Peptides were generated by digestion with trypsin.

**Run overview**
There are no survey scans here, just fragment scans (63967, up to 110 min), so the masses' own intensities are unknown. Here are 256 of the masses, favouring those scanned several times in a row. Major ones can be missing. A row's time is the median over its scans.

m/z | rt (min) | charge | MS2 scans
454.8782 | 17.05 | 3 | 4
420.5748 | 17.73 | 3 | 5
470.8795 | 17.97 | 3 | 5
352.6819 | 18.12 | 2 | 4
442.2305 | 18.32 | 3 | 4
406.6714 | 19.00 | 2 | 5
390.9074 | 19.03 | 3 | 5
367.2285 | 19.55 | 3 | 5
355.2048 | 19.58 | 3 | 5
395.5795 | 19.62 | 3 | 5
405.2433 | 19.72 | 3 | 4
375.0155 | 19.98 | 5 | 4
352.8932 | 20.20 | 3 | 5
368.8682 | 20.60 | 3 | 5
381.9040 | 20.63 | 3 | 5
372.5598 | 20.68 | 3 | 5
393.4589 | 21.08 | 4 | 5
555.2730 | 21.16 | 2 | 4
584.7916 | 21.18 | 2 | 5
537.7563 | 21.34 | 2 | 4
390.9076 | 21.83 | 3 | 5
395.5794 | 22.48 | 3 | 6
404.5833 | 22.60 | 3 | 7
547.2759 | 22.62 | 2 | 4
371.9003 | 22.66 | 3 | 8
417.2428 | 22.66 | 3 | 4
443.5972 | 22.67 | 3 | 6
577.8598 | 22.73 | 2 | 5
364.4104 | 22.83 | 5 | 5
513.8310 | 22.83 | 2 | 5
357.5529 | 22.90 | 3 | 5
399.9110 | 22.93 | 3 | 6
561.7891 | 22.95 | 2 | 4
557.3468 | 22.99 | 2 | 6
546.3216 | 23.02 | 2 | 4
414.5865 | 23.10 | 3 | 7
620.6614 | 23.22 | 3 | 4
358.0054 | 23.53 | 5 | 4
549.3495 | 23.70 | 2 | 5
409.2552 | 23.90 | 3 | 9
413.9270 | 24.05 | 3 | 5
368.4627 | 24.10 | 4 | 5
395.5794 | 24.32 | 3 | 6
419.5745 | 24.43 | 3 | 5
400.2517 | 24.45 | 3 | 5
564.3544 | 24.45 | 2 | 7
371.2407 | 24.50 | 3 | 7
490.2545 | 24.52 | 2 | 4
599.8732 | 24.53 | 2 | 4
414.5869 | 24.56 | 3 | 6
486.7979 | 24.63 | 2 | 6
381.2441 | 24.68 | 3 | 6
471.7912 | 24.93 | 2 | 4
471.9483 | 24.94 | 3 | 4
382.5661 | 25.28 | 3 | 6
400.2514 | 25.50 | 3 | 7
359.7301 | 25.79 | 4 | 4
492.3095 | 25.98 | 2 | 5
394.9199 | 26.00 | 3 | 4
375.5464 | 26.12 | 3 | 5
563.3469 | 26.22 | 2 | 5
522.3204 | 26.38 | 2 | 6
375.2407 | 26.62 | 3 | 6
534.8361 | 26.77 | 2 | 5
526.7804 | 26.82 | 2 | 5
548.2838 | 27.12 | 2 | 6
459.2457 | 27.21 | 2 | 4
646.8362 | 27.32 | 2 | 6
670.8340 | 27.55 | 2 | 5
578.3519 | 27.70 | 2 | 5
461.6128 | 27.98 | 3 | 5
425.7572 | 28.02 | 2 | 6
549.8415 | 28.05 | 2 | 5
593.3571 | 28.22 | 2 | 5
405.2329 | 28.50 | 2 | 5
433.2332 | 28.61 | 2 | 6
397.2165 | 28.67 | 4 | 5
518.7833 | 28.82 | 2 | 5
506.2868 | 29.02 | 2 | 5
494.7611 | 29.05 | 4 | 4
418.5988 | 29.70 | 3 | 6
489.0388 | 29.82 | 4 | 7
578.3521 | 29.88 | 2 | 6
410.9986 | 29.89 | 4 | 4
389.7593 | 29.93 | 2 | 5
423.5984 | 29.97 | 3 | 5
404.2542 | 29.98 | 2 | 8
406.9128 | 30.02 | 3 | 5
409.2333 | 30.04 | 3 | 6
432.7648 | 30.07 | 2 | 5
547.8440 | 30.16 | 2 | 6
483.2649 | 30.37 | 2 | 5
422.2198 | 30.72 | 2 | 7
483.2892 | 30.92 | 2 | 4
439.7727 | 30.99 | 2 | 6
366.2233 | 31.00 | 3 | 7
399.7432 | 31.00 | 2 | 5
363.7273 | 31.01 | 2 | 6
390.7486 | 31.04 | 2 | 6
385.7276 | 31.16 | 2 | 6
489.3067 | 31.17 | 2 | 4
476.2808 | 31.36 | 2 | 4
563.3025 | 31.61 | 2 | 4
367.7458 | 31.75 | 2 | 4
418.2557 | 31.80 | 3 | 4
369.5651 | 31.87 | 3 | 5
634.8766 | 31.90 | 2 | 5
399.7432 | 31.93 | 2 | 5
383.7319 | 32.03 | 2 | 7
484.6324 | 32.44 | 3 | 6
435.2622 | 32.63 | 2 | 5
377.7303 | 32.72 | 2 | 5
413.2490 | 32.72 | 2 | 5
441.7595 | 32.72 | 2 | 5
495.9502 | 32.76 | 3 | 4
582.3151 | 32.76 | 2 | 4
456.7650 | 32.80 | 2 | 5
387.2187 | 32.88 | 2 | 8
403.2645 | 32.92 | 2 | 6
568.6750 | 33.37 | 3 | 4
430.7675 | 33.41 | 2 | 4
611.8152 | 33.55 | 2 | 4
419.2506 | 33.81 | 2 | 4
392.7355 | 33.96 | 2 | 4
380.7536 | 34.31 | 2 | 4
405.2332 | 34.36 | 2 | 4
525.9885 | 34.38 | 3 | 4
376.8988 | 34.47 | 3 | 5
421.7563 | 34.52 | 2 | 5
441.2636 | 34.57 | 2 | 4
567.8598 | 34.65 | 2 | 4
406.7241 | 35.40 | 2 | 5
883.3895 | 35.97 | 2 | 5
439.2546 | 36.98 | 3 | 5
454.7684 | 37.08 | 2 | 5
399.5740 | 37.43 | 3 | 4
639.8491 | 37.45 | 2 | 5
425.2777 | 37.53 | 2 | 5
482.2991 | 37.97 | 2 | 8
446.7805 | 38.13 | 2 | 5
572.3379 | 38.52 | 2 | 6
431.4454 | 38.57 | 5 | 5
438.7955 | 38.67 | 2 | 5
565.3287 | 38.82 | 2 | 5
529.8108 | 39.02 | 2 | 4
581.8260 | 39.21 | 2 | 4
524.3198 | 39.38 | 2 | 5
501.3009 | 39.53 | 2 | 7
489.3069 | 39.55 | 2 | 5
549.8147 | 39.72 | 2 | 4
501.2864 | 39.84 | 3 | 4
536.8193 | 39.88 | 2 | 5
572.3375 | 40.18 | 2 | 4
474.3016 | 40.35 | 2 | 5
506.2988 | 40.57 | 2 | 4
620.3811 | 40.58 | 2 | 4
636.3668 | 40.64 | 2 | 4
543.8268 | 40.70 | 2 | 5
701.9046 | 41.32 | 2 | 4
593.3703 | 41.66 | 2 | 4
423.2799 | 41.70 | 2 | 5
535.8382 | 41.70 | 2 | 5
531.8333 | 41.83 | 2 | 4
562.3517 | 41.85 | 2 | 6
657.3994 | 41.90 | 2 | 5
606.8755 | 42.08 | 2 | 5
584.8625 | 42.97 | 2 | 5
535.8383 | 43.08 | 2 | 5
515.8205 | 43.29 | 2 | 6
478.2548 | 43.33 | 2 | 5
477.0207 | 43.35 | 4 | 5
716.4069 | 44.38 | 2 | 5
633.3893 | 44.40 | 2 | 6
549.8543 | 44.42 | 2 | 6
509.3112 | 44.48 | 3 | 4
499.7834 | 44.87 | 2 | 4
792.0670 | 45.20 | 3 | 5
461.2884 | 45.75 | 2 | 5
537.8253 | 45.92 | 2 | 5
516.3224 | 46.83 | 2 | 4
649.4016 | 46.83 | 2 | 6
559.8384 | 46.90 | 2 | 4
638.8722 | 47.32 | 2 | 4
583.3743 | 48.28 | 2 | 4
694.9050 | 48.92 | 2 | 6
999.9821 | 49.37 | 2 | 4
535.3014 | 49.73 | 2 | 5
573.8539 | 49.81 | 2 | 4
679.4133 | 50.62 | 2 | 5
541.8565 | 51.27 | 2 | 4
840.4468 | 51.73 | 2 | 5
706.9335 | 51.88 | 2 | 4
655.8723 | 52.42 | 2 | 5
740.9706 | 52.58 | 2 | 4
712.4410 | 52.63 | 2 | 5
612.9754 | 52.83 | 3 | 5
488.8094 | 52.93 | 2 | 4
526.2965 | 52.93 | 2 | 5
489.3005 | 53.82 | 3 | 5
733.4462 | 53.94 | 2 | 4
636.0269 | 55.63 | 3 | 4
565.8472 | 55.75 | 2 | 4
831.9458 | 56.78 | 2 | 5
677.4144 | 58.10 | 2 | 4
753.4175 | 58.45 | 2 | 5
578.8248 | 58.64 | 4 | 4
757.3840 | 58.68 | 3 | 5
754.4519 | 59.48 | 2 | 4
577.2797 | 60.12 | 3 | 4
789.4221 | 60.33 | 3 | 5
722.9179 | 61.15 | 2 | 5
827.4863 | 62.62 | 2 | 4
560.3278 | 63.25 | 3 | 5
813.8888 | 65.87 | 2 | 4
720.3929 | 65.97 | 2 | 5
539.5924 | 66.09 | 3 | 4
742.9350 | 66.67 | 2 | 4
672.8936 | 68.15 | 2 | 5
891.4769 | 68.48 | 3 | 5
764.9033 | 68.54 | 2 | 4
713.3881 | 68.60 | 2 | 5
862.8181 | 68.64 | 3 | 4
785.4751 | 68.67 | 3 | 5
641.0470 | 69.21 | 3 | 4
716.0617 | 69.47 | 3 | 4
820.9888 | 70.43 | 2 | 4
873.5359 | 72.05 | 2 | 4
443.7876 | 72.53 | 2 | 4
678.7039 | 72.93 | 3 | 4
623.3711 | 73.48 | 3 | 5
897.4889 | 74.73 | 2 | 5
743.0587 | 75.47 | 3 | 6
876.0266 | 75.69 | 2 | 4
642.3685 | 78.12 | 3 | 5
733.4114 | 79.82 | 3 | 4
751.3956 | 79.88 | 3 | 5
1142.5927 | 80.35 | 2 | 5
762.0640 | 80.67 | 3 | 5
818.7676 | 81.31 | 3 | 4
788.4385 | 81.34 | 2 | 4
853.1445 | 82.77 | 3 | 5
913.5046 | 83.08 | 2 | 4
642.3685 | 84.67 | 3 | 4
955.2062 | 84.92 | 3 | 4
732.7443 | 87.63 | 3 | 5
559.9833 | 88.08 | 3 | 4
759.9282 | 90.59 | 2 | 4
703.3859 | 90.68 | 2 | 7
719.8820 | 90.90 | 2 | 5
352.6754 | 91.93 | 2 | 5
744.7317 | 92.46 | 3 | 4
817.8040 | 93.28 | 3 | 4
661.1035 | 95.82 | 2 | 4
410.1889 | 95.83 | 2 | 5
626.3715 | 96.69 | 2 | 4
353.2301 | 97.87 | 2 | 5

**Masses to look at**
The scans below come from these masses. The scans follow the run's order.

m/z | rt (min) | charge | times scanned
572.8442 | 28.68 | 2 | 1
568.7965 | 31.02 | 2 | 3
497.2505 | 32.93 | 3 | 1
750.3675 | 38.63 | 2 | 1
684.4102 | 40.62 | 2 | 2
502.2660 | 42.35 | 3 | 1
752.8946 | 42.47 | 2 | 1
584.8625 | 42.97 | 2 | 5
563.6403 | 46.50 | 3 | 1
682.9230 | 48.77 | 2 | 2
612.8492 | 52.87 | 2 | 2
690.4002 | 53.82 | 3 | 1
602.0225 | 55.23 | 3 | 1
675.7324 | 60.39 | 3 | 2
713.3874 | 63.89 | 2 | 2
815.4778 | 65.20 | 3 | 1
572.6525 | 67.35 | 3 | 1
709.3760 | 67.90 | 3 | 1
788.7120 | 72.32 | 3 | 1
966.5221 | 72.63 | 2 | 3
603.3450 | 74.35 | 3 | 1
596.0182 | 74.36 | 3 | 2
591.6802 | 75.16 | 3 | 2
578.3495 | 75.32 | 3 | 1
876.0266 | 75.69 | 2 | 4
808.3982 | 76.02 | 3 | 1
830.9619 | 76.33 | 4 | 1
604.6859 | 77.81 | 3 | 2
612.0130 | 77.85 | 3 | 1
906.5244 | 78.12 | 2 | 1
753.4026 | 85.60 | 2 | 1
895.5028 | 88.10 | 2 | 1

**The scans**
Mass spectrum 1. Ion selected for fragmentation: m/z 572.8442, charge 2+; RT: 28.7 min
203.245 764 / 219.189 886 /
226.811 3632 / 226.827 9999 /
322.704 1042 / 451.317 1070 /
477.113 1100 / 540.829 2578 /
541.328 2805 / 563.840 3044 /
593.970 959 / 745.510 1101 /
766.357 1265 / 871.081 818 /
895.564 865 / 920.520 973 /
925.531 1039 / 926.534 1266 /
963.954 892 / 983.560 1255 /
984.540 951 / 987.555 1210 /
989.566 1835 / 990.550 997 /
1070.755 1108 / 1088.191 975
Proposed peptide: no reliable match

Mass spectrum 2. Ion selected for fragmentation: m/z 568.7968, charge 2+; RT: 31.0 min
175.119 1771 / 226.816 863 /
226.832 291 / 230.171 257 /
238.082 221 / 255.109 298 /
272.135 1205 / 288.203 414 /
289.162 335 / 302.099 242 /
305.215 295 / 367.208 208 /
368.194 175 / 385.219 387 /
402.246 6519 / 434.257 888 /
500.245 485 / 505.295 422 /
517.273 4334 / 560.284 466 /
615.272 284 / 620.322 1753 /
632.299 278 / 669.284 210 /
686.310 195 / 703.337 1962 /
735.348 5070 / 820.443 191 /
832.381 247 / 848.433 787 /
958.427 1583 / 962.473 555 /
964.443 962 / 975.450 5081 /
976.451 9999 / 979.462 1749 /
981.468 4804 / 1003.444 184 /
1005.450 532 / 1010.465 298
Proposed peptide: (tmtpro)-EADDLNR, 0.99
What each peak is: 175.119 is y1, 272.135 is y2-17, 289.162 is y2, 302.099 is int(ADD), 305.215 is whole tag, 385.219 is y3-17, 402.246 is y3, 434.257 is b1, 500.245 is y4-17, 505.295 is b2, 517.273 is y4, 560.284 is precursor-17(2+), 615.272 is y5-17, 620.322 is b3, 632.299 is y5, 686.310 is y6-17, 703.337 is y6, 735.348 is b4, 820.443 is a5, 848.433 is b5, 962.473 is b6

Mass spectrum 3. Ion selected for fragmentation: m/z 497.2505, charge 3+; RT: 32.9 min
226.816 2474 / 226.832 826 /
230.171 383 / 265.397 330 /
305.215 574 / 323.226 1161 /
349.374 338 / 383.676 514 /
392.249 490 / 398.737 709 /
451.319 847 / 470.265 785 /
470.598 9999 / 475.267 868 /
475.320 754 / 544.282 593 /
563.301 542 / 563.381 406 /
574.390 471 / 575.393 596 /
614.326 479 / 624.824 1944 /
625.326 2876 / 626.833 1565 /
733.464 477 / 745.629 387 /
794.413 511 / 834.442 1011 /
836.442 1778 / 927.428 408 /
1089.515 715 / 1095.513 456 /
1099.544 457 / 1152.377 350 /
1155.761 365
Proposed peptide: no peptide assigned

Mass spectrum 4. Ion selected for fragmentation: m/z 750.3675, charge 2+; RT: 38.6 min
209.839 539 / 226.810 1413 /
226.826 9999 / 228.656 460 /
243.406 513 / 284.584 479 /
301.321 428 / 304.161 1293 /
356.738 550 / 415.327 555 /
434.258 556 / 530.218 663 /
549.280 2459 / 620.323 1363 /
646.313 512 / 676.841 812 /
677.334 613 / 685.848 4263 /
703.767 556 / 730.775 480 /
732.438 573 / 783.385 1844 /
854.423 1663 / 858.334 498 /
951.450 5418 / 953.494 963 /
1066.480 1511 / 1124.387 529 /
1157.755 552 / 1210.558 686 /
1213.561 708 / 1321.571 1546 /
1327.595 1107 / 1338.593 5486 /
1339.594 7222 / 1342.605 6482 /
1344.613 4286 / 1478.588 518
Proposed peptide: (tmtpro)-EDAYAVNERE, 0.99
What each peak is: 304.161 is y2, 434.258 is b1, 530.218 is y4-17, 549.280 is b2, 620.323 is b3, 646.313 is y5, 676.841 is b9(2+), 783.385 is b4, 854.423 is b5, 951.450 is y8, 953.494 is b6, 1066.480 is y9

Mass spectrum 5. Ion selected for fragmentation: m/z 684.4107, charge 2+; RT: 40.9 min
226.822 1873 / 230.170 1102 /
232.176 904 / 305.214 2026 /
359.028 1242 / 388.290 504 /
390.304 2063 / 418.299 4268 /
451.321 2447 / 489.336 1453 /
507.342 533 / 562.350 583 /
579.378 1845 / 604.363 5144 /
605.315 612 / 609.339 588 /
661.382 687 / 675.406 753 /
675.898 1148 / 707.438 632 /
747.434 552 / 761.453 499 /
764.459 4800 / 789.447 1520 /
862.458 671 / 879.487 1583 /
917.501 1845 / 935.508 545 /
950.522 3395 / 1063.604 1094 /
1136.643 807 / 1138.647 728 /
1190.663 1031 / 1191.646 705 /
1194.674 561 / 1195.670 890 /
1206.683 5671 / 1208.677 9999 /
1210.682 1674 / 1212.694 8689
Proposed peptide: (tmtpro)-IADGQQK(tmtpro), 0.99
What each peak is: 305.214 is whole tag, 390.304 is a1, 418.299 is b1, 451.321 is y1, 489.336 is b2, 562.350 is y2-17, 579.378 is y2, 604.363 is b3, 661.382 is b4, 675.406 is precursor-18(2+), 675.898 is precursor-17(2+), 707.438 is y3, 747.434 is y4-17, 761.453 is a5, 764.459 is y4, 789.447 is b5, 862.458 is y5-17, 879.487 is y5, 917.501 is b6, 950.522 is y6

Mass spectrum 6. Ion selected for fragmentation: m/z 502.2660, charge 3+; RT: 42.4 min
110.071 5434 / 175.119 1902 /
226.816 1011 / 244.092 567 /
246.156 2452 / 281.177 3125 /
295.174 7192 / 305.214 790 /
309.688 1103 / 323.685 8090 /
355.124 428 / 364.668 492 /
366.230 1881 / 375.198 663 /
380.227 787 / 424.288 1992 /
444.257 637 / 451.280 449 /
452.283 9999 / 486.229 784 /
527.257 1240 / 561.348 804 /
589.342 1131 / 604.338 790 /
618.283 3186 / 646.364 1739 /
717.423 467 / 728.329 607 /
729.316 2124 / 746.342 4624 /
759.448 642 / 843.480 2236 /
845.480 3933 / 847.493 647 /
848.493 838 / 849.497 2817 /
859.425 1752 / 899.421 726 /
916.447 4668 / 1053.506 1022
Proposed peptide: (tmtpro)-FHGLQDQEAR, 0.99
What each peak is: 110.071 is imm(H), 175.119 is y1, 244.092 is int(QD), 246.156 is y2, 295.174 is b2(2+), 305.214 is whole tag, 323.685 is b3(2+), 364.668 is y6-18(2+), 375.198 is y3, 380.227 is b4(2+), 424.288 is a1, 444.257 is b5(2+), 452.283 is b1, 486.229 is y4-17, 527.257 is y9(2+), 561.348 is a2, 589.342 is b2, 618.283 is y5, 646.364 is b3, 728.329 is y6-18, 729.316 is y6-17, 746.342 is y6, 759.448 is b4, 859.425 is y7, 899.421 is y8-17, 916.447 is y8, 1053.506 is y9

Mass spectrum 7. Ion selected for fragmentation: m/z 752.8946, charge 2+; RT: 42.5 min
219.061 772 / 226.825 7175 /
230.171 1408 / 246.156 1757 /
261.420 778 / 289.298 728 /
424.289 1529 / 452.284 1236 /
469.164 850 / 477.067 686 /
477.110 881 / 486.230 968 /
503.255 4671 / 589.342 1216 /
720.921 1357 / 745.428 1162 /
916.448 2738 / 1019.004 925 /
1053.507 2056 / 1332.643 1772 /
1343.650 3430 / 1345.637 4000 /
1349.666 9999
Same neutral mass as scan 6, in a different charge state and at about the same time. The peaks in common include that scan's b1, b2, y2, y8 and y9.
Proposed peptide: (tmtpro)-FHGLQDQEAR, 0.90
What each peak is: 246.156 is y2, 424.289 is a1, 452.284 is b1, 486.230 is y4-17, 503.255 is y4, 589.342 is b2, 916.448 is y8, 1053.507 is y9

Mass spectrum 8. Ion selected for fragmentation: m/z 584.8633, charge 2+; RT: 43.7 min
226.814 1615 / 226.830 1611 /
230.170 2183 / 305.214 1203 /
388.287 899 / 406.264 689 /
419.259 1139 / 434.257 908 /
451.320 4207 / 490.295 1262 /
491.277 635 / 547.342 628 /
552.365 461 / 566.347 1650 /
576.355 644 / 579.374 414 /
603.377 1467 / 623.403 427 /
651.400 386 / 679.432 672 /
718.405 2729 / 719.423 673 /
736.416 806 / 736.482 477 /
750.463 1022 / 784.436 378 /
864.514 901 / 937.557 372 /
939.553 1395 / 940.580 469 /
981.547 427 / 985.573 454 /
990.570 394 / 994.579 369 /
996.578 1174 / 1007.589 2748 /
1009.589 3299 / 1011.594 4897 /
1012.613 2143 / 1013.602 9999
Proposed peptide: no reliable match

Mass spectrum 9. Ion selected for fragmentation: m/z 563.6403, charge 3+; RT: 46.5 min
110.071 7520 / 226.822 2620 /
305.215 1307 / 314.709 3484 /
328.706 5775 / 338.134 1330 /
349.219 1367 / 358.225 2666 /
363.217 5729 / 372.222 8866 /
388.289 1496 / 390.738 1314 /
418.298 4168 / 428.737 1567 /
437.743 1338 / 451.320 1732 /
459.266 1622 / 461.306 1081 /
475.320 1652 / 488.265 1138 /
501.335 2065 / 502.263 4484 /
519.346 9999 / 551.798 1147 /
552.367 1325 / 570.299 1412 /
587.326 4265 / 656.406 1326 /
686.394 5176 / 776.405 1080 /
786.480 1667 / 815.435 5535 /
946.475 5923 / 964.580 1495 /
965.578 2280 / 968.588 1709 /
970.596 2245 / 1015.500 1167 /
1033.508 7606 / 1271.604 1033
Proposed peptide: (tmtpro)-LTHSMEVQQVGR, 0.99
What each peak is: 110.071 is imm(H), 305.215 is whole tag, 328.706 is b3(2+), 363.217 is b4-18(2+), 372.222 is b4(2+), 418.298 is b1, 428.737 is b5-18(2+), 437.743 is b5(2+), 459.266 is y4, 501.335 is b2-18, 502.263 is b6(2+), 519.346 is b2, 551.798 is b7(2+), 570.299 is y5-17, 587.326 is y5, 656.406 is b3, 686.394 is y6, 815.435 is y7, 946.475 is y8, 1015.500 is y9-18, 1033.508 is y9, 1271.604 is y11

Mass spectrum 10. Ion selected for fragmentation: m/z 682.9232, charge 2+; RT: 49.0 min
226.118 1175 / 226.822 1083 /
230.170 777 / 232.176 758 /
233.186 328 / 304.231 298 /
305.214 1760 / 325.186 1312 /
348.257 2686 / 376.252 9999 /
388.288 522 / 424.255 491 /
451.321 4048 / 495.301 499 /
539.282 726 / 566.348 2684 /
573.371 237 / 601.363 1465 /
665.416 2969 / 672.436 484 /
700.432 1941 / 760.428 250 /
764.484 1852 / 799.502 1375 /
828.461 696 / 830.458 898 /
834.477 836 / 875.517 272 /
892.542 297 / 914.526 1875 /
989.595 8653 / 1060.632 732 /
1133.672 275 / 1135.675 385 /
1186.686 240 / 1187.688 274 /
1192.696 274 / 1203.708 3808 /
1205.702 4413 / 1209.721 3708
Proposed peptide: (tmtpro)-APQVVDK(tmtpro), 0.99
What each peak is: 226.118 is int(PQ), 305.214 is whole tag, 325.186 is int(PQV), 348.257 is a1, 376.252 is b1, 424.255 is int(PQVV), 451.321 is y1, 495.301 is y6(2+), 539.282 is int(PQVVD), 566.348 is y2, 573.371 is a3, 601.363 is b3, 665.416 is y3, 672.436 is a4, 700.432 is b4, 764.484 is y4, 799.502 is b5, 875.517 is y5-17, 892.542 is y5, 914.526 is b6, 989.595 is y6

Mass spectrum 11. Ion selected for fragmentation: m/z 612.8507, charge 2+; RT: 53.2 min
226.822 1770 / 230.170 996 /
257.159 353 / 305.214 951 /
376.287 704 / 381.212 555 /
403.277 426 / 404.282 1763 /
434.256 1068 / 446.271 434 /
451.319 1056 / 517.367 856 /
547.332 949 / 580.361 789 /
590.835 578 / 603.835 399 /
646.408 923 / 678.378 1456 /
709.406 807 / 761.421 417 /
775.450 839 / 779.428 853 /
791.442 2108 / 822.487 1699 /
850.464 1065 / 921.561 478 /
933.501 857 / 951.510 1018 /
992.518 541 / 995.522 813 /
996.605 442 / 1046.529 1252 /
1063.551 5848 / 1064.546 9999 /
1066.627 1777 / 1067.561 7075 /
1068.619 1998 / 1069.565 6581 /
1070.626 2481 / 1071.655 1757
Proposed peptide: (tmtpro)-ELMTATVR, 0.99
What each peak is: 257.159 is y2-17, 305.214 is whole tag, 434.256 is b1, 446.271 is y4, 678.378 is b3, 761.421 is b4-18, 779.428 is b4, 791.442 is y7, 850.464 is b5, 933.501 is b6-18, 951.510 is b6

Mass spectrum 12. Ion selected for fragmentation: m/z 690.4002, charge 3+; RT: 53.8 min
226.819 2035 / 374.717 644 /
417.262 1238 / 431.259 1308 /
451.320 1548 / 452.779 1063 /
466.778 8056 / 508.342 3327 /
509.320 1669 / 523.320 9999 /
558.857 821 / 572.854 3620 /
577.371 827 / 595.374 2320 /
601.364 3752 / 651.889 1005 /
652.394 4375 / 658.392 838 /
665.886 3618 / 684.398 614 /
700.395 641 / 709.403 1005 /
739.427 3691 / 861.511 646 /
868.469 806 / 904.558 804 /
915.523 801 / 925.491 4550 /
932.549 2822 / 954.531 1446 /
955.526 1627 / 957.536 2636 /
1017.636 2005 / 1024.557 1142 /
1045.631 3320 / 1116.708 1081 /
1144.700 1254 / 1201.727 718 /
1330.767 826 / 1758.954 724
Proposed peptide: (tmtpro)-RGETLAIVGESGSGK(tmtpro), 0.65; else (tmtpro)-RGETIALVGESGSGK(tmtpro), 0.35
The I/L forms fit the peaks equally well.
What each peak is under the best match: 374.717 is b4(2+), 431.259 is b5(2+), 451.320 is y1, 466.778 is b6(2+), 508.342 is y2, 523.320 is b7(2+), 572.854 is b8(2+), 595.374 is y3, 601.364 is b9(2+), 652.394 is y4, 665.886 is b10(2+), 684.398 is precursor-18(3+), 700.395 is b11-18(2+), 709.403 is b11(2+), 739.427 is y5, 861.511 is b5, 868.469 is y6, 904.558 is a6, 915.523 is b6-17, 925.491 is y7, 932.549 is b6, 1017.636 is a7, 1024.557 is y8, 1045.631 is b7, 1116.708 is a8, 1144.700 is b8, 1201.727 is b9, 1330.767 is b10

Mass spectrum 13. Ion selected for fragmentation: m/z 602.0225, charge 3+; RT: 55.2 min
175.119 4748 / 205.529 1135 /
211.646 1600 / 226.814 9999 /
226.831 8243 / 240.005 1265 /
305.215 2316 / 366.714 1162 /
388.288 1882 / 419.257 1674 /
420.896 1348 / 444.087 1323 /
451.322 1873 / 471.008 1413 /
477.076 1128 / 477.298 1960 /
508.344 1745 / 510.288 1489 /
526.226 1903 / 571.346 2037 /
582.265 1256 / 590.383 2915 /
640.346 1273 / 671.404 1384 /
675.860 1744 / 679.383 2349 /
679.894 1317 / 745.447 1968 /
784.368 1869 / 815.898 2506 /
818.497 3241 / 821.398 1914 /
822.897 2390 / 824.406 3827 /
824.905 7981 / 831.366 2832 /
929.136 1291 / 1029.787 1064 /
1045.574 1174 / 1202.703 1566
Proposed peptide: no confident match

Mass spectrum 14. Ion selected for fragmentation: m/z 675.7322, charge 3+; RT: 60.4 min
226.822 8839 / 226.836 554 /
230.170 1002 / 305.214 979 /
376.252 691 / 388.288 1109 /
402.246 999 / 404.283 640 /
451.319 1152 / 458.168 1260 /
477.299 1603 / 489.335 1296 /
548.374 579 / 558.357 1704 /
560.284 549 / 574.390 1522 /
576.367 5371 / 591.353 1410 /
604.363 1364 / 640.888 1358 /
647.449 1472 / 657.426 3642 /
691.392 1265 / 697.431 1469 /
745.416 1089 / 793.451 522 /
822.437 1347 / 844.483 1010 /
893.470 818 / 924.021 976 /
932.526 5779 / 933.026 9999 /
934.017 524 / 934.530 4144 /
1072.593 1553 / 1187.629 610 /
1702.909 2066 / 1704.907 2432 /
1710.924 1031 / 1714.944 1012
Proposed peptide: (tmtpro)-TK(tmtpro)DVEVLTEQVR, 0.90
What each peak is: 305.214 is whole tag, 402.246 is y3, 477.299 is b3(2+), 591.353 is b5(2+), 640.888 is b6(2+), 697.431 is b7(2+), 745.416 is y6, 844.483 is y7, 1072.593 is y9, 1187.629 is y10

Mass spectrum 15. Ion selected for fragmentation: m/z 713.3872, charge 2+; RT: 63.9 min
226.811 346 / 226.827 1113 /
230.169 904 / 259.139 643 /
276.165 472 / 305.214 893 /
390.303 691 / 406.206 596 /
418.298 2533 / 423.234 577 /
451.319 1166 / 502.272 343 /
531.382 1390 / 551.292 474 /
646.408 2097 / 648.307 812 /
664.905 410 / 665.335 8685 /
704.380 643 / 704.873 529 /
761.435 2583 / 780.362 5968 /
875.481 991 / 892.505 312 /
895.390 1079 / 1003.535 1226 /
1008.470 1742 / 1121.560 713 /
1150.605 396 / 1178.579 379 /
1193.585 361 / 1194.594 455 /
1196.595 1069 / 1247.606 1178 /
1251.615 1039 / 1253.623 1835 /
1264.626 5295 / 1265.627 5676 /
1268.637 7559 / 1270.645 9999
Proposed peptide: (tmtpro)-LLDDNQFTR, 0.99
What each peak is: 259.139 is y2-17, 276.165 is y2, 305.214 is whole tag, 390.303 is a1, 406.206 is y3-17, 418.298 is b1, 423.234 is y3, 531.382 is b2, 551.292 is y4, 646.408 is b3, 648.307 is y5-17, 665.335 is y5, 704.380 is precursor-18(2+), 704.873 is precursor-17(2+), 761.435 is b4, 780.362 is y6, 875.481 is b5, 895.390 is y7, 1003.535 is b6, 1008.470 is y8, 1150.605 is b7

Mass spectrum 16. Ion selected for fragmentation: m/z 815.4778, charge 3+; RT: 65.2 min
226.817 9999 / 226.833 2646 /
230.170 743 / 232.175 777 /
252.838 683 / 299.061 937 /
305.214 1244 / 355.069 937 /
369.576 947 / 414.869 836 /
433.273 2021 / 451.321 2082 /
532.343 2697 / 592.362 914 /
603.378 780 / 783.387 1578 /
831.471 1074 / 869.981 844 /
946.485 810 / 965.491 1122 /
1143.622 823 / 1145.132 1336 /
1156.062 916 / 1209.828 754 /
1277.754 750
Proposed peptide: unknown

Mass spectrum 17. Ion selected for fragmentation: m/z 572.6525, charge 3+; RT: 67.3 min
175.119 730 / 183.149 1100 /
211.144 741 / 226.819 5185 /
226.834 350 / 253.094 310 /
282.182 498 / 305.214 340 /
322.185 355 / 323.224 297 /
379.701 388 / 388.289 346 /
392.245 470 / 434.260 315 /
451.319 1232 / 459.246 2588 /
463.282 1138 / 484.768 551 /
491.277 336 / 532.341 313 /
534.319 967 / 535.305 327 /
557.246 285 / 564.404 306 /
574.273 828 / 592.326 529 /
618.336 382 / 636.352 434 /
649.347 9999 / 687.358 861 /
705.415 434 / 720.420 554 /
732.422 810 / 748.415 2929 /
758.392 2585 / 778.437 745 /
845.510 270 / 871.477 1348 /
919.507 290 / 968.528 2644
Proposed peptide: (tmtpro)-SAADVPLAIDHFR, 0.99
What each peak is: 175.119 is y1, 183.149 is int(PL-28), 211.144 is int(PL), 253.094 is int(DH), 282.182 is int(PLA), 305.214 is whole tag, 322.185 is y2, 379.701 is y6(2+), 392.245 is b1, 459.246 is y3, 463.282 is b2, 484.768 is y8(2+), 534.319 is b3, 557.246 is y4-17, 574.273 is y4, 649.347 is b4, 687.358 is y5, 720.420 is a5, 748.415 is b5, 758.392 is y6, 871.477 is y7, 968.528 is y8

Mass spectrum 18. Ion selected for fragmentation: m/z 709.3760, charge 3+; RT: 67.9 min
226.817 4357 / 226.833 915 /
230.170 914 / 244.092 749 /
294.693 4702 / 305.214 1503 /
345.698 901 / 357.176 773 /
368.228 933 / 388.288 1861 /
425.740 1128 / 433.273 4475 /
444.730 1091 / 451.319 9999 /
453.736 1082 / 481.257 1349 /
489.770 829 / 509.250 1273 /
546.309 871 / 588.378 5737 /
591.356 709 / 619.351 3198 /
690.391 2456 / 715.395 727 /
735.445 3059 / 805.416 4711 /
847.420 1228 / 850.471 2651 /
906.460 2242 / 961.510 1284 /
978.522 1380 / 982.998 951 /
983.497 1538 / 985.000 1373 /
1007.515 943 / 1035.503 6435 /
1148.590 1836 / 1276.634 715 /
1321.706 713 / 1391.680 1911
Proposed peptide: (tmtpro)-QWADTELQDFHK(tmtpro), 0.99
What each peak is: 244.092 is int(QD), 294.693 is y2(2+), 305.214 is whole tag, 357.176 is int(LQD), 368.228 is y3(2+), 425.740 is y4(2+), 433.273 is b1, 451.319 is y1, 481.257 is y5-17(2+), 489.770 is y5(2+), 546.309 is y6(2+), 588.378 is y2, 591.356 is a2, 619.351 is b2, 690.391 is b3, 735.445 is y3, 805.416 is b4, 850.471 is y4, 906.460 is b5, 961.510 is y5-17, 1007.515 is a6, 1035.503 is b6, 1148.590 is b7, 1321.706 is y8, 1391.680 is b9

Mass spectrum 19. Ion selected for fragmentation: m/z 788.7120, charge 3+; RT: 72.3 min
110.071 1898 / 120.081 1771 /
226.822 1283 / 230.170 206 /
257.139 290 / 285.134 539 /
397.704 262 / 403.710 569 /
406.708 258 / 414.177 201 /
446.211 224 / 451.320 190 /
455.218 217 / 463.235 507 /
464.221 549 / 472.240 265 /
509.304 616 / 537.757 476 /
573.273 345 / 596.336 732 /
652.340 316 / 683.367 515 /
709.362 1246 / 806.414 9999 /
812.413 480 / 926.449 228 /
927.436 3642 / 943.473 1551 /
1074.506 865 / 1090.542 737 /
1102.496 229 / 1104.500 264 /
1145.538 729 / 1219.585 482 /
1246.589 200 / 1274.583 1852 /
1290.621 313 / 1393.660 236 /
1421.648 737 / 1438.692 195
Proposed peptide: (tmtpro)-GFSSEDFAEFHPGGSLGYR, 0.99
What each peak is: 110.071 is imm(H), 120.081 is imm(F), 257.139 is int(FH-28), 285.134 is int(FH), 403.710 is y8(2+), 414.177 is int(EFH), 463.235 is y9-18(2+), 472.240 is y9(2+), 509.304 is b2, 596.336 is b3, 652.340 is y6, 683.367 is b4, 709.362 is y7, 806.414 is y8, 812.413 is b5, 926.449 is y9-17, 927.436 is b6, 943.473 is y9, 1074.506 is b7, 1090.542 is y10, 1145.538 is b8, 1219.585 is y11, 1246.589 is a9, 1274.583 is b9, 1290.621 is y12, 1393.660 is a10, 1421.648 is b10

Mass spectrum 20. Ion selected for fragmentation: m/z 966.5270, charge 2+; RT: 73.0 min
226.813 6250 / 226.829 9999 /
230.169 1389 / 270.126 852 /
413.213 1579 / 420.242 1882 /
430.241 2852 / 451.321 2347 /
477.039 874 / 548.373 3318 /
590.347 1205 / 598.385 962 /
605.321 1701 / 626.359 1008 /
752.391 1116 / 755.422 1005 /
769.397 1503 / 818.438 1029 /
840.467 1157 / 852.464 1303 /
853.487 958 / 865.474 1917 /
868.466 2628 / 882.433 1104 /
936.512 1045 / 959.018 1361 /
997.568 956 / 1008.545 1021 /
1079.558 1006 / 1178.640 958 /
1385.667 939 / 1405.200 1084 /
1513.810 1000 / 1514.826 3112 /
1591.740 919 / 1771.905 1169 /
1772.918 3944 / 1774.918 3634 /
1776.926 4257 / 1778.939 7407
Proposed peptide: (tmtpro)-DLGFNVEVQPVPGTR, 0.90
What each peak is: 413.213 is y4-17, 420.242 is b1, 430.241 is y4, 590.347 is b3, 626.359 is y6, 853.487 is y8, 1079.558 is b7, 1178.640 is b8

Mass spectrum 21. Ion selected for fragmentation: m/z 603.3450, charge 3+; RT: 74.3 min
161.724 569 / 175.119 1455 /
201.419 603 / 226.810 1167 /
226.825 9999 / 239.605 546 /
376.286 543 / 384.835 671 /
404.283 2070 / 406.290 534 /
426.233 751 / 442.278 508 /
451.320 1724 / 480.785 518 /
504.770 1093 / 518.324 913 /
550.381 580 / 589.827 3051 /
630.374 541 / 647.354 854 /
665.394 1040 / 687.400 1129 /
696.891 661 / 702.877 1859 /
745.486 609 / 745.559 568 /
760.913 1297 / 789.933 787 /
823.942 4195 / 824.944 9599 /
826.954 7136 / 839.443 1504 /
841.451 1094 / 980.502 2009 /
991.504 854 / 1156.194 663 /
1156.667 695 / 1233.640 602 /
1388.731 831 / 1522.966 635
Proposed peptide: (tmtpro)-VPEGIGETAIVQIR, carrying a sodium ion in place of a proton (+21.982 Da) at an undetermined site, 0.40
What each peak is: 175.119 is y1, 376.286 is a1, 404.283 is b1, 504.770 is y9(2+), 589.827 is y11(2+), 630.374 is b3, 687.400 is b4, 702.877 is y13(2+), 991.504 is y9-17

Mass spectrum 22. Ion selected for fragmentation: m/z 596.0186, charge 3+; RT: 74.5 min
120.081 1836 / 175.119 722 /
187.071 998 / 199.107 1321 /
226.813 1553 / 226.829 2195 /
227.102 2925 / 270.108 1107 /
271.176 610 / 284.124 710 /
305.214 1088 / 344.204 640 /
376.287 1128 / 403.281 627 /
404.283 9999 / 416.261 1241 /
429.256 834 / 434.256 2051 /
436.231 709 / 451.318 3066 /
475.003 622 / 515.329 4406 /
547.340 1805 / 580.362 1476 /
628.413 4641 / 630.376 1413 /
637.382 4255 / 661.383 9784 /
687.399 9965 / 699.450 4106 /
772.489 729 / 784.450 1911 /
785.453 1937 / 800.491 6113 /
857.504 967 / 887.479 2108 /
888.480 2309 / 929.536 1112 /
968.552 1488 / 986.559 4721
Proposed peptide: (tmtpro)-VPEGIGETAIVQIR, 0.99
What each peak is: 175.119 is y1, 187.071 is int(EG), 199.107 is int(PE-28), 227.102 is int(PE), 271.176 is y2-17, 284.124 is int(PEG), 305.214 is whole tag, 376.287 is a1, 404.283 is b1, 416.261 is y3, 515.329 is y4, 628.413 is y5, 630.376 is b3, 687.399 is b4, 699.450 is y6, 857.504 is b6, 929.536 is y8
Likely co-fragmented peptide: (tmtpro)-ELNPELFGEK(tmtpro), 3+, precursor 595.34. Ions: 451.318 is y1, 547.340 is b2, 580.362 is y2, 637.382 is y3, 661.383 is b3, 784.450 is y4, 887.479 is b5

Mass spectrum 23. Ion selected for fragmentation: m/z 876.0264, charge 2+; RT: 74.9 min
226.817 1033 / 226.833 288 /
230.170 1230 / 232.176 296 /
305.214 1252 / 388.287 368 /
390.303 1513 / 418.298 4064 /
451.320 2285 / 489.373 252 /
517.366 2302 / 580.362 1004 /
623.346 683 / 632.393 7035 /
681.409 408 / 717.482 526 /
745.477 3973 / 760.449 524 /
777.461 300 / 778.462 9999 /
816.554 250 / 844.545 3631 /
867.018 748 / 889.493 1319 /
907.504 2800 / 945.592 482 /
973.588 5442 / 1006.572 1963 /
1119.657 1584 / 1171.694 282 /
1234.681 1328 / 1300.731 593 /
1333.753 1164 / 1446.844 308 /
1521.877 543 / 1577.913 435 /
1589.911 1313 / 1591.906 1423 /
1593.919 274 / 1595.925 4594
Proposed peptide: (tmtpro)-LVDIVEPTEK(tmtpro), 0.99
What each peak is: 305.214 is whole tag, 390.303 is a1, 418.298 is b1, 451.320 is y1, 489.373 is a2, 517.366 is b2, 580.362 is y2, 632.393 is b3, 681.409 is y3, 717.482 is a4, 745.477 is b4, 760.449 is y4-18, 778.462 is y4, 816.554 is a5, 844.545 is b5, 867.018 is precursor-18(2+), 889.493 is y5-18, 907.504 is y5, 945.592 is a6, 973.588 is b6, 1006.572 is y6, 1119.657 is y7, 1171.694 is b8, 1234.681 is y8, 1300.731 is b9, 1333.753 is y9

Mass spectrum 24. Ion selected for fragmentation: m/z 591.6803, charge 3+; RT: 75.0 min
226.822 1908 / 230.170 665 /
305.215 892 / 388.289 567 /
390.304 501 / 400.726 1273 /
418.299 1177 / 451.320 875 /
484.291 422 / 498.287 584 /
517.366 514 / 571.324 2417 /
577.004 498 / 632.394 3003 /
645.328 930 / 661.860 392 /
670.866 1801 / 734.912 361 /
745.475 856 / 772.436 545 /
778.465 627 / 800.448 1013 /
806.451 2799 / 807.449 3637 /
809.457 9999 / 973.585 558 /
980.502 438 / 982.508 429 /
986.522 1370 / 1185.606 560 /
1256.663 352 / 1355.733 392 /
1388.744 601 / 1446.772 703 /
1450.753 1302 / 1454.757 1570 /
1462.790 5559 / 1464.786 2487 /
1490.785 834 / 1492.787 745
Against scan 23, this peptide measures about 21.98 Da heavier. Recurring here: scan 23's b1, b2, b3, b4, b6 and y1. Shifted by that mass: that scan's y4 to 800.448, y8 to 1256.663, y9 to 1355.733.
Proposed peptide: (tmtpro)-LVDIVEPTEK(tmtpro) with a sodium ion in place of a proton (+21.982 Da) (unlocalised), 0.90
What each peak is: 305.215 is whole tag, 390.304 is a1, 400.726 is y4(2+), 418.299 is b1, 451.320 is y1, 517.366 is b2, 571.324 is y7(2+), 632.394 is b3, 745.475 is b4, 800.448 is y4, 973.585 is b6, 1256.663 is y8, 1355.733 is y9

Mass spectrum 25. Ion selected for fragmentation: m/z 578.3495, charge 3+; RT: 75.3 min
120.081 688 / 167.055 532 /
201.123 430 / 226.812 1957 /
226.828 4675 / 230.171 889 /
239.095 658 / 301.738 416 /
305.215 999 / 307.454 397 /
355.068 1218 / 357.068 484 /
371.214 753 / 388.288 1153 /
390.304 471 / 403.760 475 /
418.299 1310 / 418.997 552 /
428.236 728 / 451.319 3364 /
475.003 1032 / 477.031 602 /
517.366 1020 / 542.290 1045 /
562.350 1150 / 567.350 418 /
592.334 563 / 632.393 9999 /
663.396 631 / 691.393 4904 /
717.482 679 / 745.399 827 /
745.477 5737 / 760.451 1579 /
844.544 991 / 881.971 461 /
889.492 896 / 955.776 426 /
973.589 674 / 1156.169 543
Proposed peptide: (tmtpro)-LVDIVEPTE(-h2o)K(tmtpro), 0.45; else (tmtpro)-LVDIVEPT(-h2o)EK(tmtpro), 0.45
These differ only in where the modification sits.
What each peak is under the best match: 305.215 is whole tag, 390.304 is a1, 418.299 is b1, 451.319 is y1, 517.366 is b2, 562.350 is y2, 632.393 is b3, 663.396 is y3, 717.482 is a4, 745.477 is b4, 760.451 is y4, 844.544 is b5, 889.492 is y5, 973.589 is b6

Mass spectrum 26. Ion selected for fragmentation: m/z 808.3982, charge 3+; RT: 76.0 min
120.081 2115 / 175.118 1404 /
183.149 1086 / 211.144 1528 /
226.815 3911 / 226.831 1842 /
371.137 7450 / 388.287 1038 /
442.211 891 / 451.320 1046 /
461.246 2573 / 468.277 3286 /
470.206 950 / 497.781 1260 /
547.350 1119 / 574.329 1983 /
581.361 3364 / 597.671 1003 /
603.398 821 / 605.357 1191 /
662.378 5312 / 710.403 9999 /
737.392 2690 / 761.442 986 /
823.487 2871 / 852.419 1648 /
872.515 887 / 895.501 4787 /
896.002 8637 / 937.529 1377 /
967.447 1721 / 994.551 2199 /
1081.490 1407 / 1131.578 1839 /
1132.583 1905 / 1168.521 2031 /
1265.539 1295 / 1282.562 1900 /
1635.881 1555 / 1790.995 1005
Proposed peptide: (tmtpro)-YLEINGFNSNDDYINTAR, 0.99
What each peak is: 120.081 is imm(F), 175.118 is y1, 461.246 is y4, 468.277 is b1, 574.329 is y5, 581.361 is b2, 710.403 is b3, 737.392 is y6, 823.487 is b4, 852.419 is y7, 937.529 is b5, 967.447 is y8, 994.551 is b6, 1081.490 is y9, 1168.521 is y10, 1265.539 is y11-17, 1282.562 is y11

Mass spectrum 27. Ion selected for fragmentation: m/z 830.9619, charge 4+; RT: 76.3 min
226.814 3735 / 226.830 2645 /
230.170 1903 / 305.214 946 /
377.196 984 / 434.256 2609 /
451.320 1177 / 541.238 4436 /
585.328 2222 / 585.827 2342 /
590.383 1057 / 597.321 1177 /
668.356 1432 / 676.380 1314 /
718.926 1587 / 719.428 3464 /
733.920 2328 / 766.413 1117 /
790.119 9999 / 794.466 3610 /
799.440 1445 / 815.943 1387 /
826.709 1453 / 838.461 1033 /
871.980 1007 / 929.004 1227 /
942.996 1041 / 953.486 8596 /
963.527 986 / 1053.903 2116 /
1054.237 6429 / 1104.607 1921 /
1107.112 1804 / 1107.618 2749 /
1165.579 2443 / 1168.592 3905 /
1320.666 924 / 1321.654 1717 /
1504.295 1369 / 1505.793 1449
Proposed peptide: (tmtpro)-EYAGIDPDK(tmtpro)ATDQEIFQAIRK(tmtpro), 0.99
What each peak is: 305.214 is whole tag, 434.256 is b1, 451.320 is y1, 590.383 is y7(2+), 597.321 is b2, 668.356 is b3, 718.926 is y9(2+), 719.428 is y13(3+), 790.119 is y15(3+), 799.440 is b9(2+), 826.709 is precursor-17(4+), 838.461 is b5, 942.996 is b12(2+), 953.486 is b6, 1107.618 is precursor(3+), 1165.579 is b8

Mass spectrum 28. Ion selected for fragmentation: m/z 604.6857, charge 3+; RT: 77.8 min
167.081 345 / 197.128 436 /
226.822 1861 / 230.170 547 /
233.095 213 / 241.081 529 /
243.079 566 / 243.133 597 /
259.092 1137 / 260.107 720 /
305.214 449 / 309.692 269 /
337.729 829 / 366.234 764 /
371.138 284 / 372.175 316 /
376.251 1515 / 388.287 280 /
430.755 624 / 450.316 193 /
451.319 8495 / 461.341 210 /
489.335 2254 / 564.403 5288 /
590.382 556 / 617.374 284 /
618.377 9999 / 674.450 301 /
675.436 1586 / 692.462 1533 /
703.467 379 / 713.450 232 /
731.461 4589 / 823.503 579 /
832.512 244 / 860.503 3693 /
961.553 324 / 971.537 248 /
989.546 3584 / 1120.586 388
Proposed peptide: (tmtpro)-ALEIEEMQLK(tmtpro), 0.99
What each peak is: 241.081 is int(EE-18), 243.133 is int(LE), 259.092 is int(EE), 260.107 is int(MQ), 305.214 is whole tag, 372.175 is int(EIE), 376.251 is b1, 451.319 is y1, 461.341 is a2, 489.335 is b2, 564.403 is y2, 590.382 is a3, 618.377 is b3, 674.450 is y3-18, 675.436 is y3-17, 692.462 is y3, 703.467 is a4, 713.450 is b4-18, 731.461 is b4, 823.503 is y4, 832.512 is a5, 860.503 is b5, 961.553 is a6, 971.537 is b6-18, 989.546 is b6, 1120.586 is b7

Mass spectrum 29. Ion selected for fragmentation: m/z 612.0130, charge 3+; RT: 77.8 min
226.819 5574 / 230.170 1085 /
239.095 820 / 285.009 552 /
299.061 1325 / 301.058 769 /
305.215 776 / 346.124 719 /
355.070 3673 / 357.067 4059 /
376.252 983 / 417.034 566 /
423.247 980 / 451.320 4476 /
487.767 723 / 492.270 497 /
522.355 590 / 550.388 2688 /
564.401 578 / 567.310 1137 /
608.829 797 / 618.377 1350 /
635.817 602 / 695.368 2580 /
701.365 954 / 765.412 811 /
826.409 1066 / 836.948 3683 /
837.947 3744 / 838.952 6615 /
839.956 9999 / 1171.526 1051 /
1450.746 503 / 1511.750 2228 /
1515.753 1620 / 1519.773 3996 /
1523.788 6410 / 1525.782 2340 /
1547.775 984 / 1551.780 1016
Proposed peptide: (tmtpro)-ALEIEEMQLK(tmtpro) + a sodium ion in place of a proton (+21.982 Da) (site open), 0.40
What each peak is: 305.215 is whole tag, 376.252 is b1, 451.320 is y1, 487.767 is y5(2+), 564.401 is y2, 608.829 is y7(2+), 618.377 is b3

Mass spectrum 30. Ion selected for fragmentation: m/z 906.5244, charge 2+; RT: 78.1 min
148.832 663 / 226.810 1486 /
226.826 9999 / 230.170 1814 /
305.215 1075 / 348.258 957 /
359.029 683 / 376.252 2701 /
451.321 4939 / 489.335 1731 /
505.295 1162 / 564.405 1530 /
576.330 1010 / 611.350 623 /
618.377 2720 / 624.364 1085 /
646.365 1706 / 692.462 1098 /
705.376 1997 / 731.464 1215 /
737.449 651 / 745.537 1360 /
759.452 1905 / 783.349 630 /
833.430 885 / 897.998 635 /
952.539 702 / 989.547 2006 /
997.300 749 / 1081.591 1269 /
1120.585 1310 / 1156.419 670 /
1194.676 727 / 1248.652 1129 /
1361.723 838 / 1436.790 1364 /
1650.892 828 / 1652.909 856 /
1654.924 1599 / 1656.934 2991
Same neutral mass as scan 28, at another charge and at about the same time. Shared peaks include that scan's b2, b3, b4, b6, b7, y1, y2 and y3.
Proposed peptide: (tmtpro)-ALEIEEMQLK(tmtpro), 0.99
What each peak is: 305.215 is whole tag, 348.258 is a1, 376.252 is b1, 451.321 is y1, 489.335 is b2, 564.405 is y2, 618.377 is b3, 692.462 is y3, 731.464 is b4, 897.998 is precursor-17(2+), 952.539 is y5, 989.547 is b6, 1081.591 is y6, 1120.585 is b7, 1194.676 is y7, 1248.652 is b8, 1361.723 is b9, 1436.790 is y9

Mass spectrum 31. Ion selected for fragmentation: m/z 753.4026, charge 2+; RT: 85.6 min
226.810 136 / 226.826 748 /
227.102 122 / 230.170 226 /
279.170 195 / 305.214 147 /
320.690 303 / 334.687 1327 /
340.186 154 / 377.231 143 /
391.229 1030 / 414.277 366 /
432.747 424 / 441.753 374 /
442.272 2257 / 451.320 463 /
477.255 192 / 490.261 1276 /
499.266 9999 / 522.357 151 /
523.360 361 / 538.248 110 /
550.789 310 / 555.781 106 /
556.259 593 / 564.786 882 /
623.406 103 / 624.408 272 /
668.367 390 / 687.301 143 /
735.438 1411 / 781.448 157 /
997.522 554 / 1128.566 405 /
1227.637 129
Proposed peptide: (tmtpro)-HPELTDMVIF, 0.99
What each peak is: 227.102 is int(PE), 279.170 is y2, 305.214 is whole tag, 340.186 is int(PEL), 414.277 is a1, 432.747 is b5-18(2+), 441.753 is b5(2+), 442.272 is b1, 490.261 is b6-18(2+), 499.266 is b6(2+), 555.781 is b7-18(2+), 556.259 is int(PELTD), 564.786 is b7(2+), 668.367 is b3, 687.301 is int(PELTDM), 781.448 is b4, 997.522 is b6, 1128.566 is b7, 1227.637 is b8

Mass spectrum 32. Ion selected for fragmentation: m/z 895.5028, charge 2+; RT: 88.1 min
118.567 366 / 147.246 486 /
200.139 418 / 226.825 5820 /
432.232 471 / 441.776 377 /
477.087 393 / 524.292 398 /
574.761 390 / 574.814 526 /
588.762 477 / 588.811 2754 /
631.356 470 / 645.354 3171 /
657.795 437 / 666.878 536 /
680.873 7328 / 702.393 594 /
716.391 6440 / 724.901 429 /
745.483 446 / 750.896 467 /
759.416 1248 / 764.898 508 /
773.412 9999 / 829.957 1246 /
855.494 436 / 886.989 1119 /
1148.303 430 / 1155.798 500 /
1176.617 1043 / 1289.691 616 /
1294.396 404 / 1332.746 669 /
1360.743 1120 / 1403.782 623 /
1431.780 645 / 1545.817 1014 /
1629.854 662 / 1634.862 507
Proposed peptide: (tmtpro)-GERSELAELAANIL, 0.98
What each peak is: 524.292 is b7(2+), 588.811 is b8(2+), 645.354 is b9(2+), 680.873 is b10(2+), 716.391 is b11(2+), 764.898 is b12-17(2+), 773.412 is b12(2+), 829.957 is b13(2+), 886.989 is precursor-17(2+), 1176.617 is b8, 1289.691 is b9, 1332.746 is a10, 1360.743 is b10, 1403.782 is a11, 1431.780 is b11, 1545.817 is b12

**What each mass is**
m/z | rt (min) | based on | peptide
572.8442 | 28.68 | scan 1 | unknown
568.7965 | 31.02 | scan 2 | (tmtpro)-EADDLNR
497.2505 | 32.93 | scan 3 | unknown
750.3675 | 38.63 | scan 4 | (tmtpro)-EDAYAVNERE
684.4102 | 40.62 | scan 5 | (tmtpro)-IADGQQK(tmtpro)
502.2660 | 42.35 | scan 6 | (tmtpro)-FHGLQDQEAR
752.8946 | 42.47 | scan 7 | (tmtpro)-FHGLQDQEAR
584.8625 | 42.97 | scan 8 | unknown
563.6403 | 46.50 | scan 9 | (tmtpro)-LTHSMEVQQVGR
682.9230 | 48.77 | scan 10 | (tmtpro)-APQVVDK(tmtpro)
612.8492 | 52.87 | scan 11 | (tmtpro)-ELMTATVR
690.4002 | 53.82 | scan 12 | (tmtpro)-RGETLAIVGESGSGK(tmtpro) (I or L uncertain)
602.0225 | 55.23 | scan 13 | unknown
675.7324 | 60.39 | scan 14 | (tmtpro)-TK(tmtpro)DVEVLTEQVR
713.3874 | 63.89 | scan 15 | (tmtpro)-LLDDNQFTR
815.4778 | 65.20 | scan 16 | unknown
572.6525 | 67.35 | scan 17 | (tmtpro)-SAADVPLAIDHFR
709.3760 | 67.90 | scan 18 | (tmtpro)-QWADTELQDFHK(tmtpro)
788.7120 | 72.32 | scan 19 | (tmtpro)-GFSSEDFAEFHPGGSLGYR
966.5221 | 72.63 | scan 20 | (tmtpro)-DLGFNVEVQPVPGTR
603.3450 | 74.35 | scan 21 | (tmtpro)-VPEGIGETAIVQIR with a sodium ion in place of a proton (+21.982 Da); the site is not settled (only a guess)
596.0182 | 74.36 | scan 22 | (tmtpro)-VPEGIGETAIVQIR
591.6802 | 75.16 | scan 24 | (tmtpro)-LVDIVEPTEK(tmtpro) with a sodium ion in place of a proton (+21.982 Da); the site is not settled
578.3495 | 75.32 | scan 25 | (tmtpro)-LVDIVEPTE(-h2o)K(tmtpro) (site uncertain)
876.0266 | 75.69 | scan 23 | (tmtpro)-LVDIVEPTEK(tmtpro)
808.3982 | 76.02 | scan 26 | (tmtpro)-YLEINGFNSNDDYINTAR
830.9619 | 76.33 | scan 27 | (tmtpro)-EYAGIDPDK(tmtpro)ATDQEIFQAIRK(tmtpro)
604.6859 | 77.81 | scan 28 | (tmtpro)-ALEIEEMQLK(tmtpro)
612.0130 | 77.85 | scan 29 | (tmtpro)-ALEIEEMQLK(tmtpro) and a sodium ion in place of a proton (+21.982 Da), position not fixed by the fragments (only a guess)
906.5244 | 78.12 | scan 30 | (tmtpro)-ALEIEEMQLK(tmtpro)
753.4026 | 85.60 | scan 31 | (tmtpro)-HPELTDMVIF
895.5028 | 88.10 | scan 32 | (tmtpro)-GERSELAELAANIL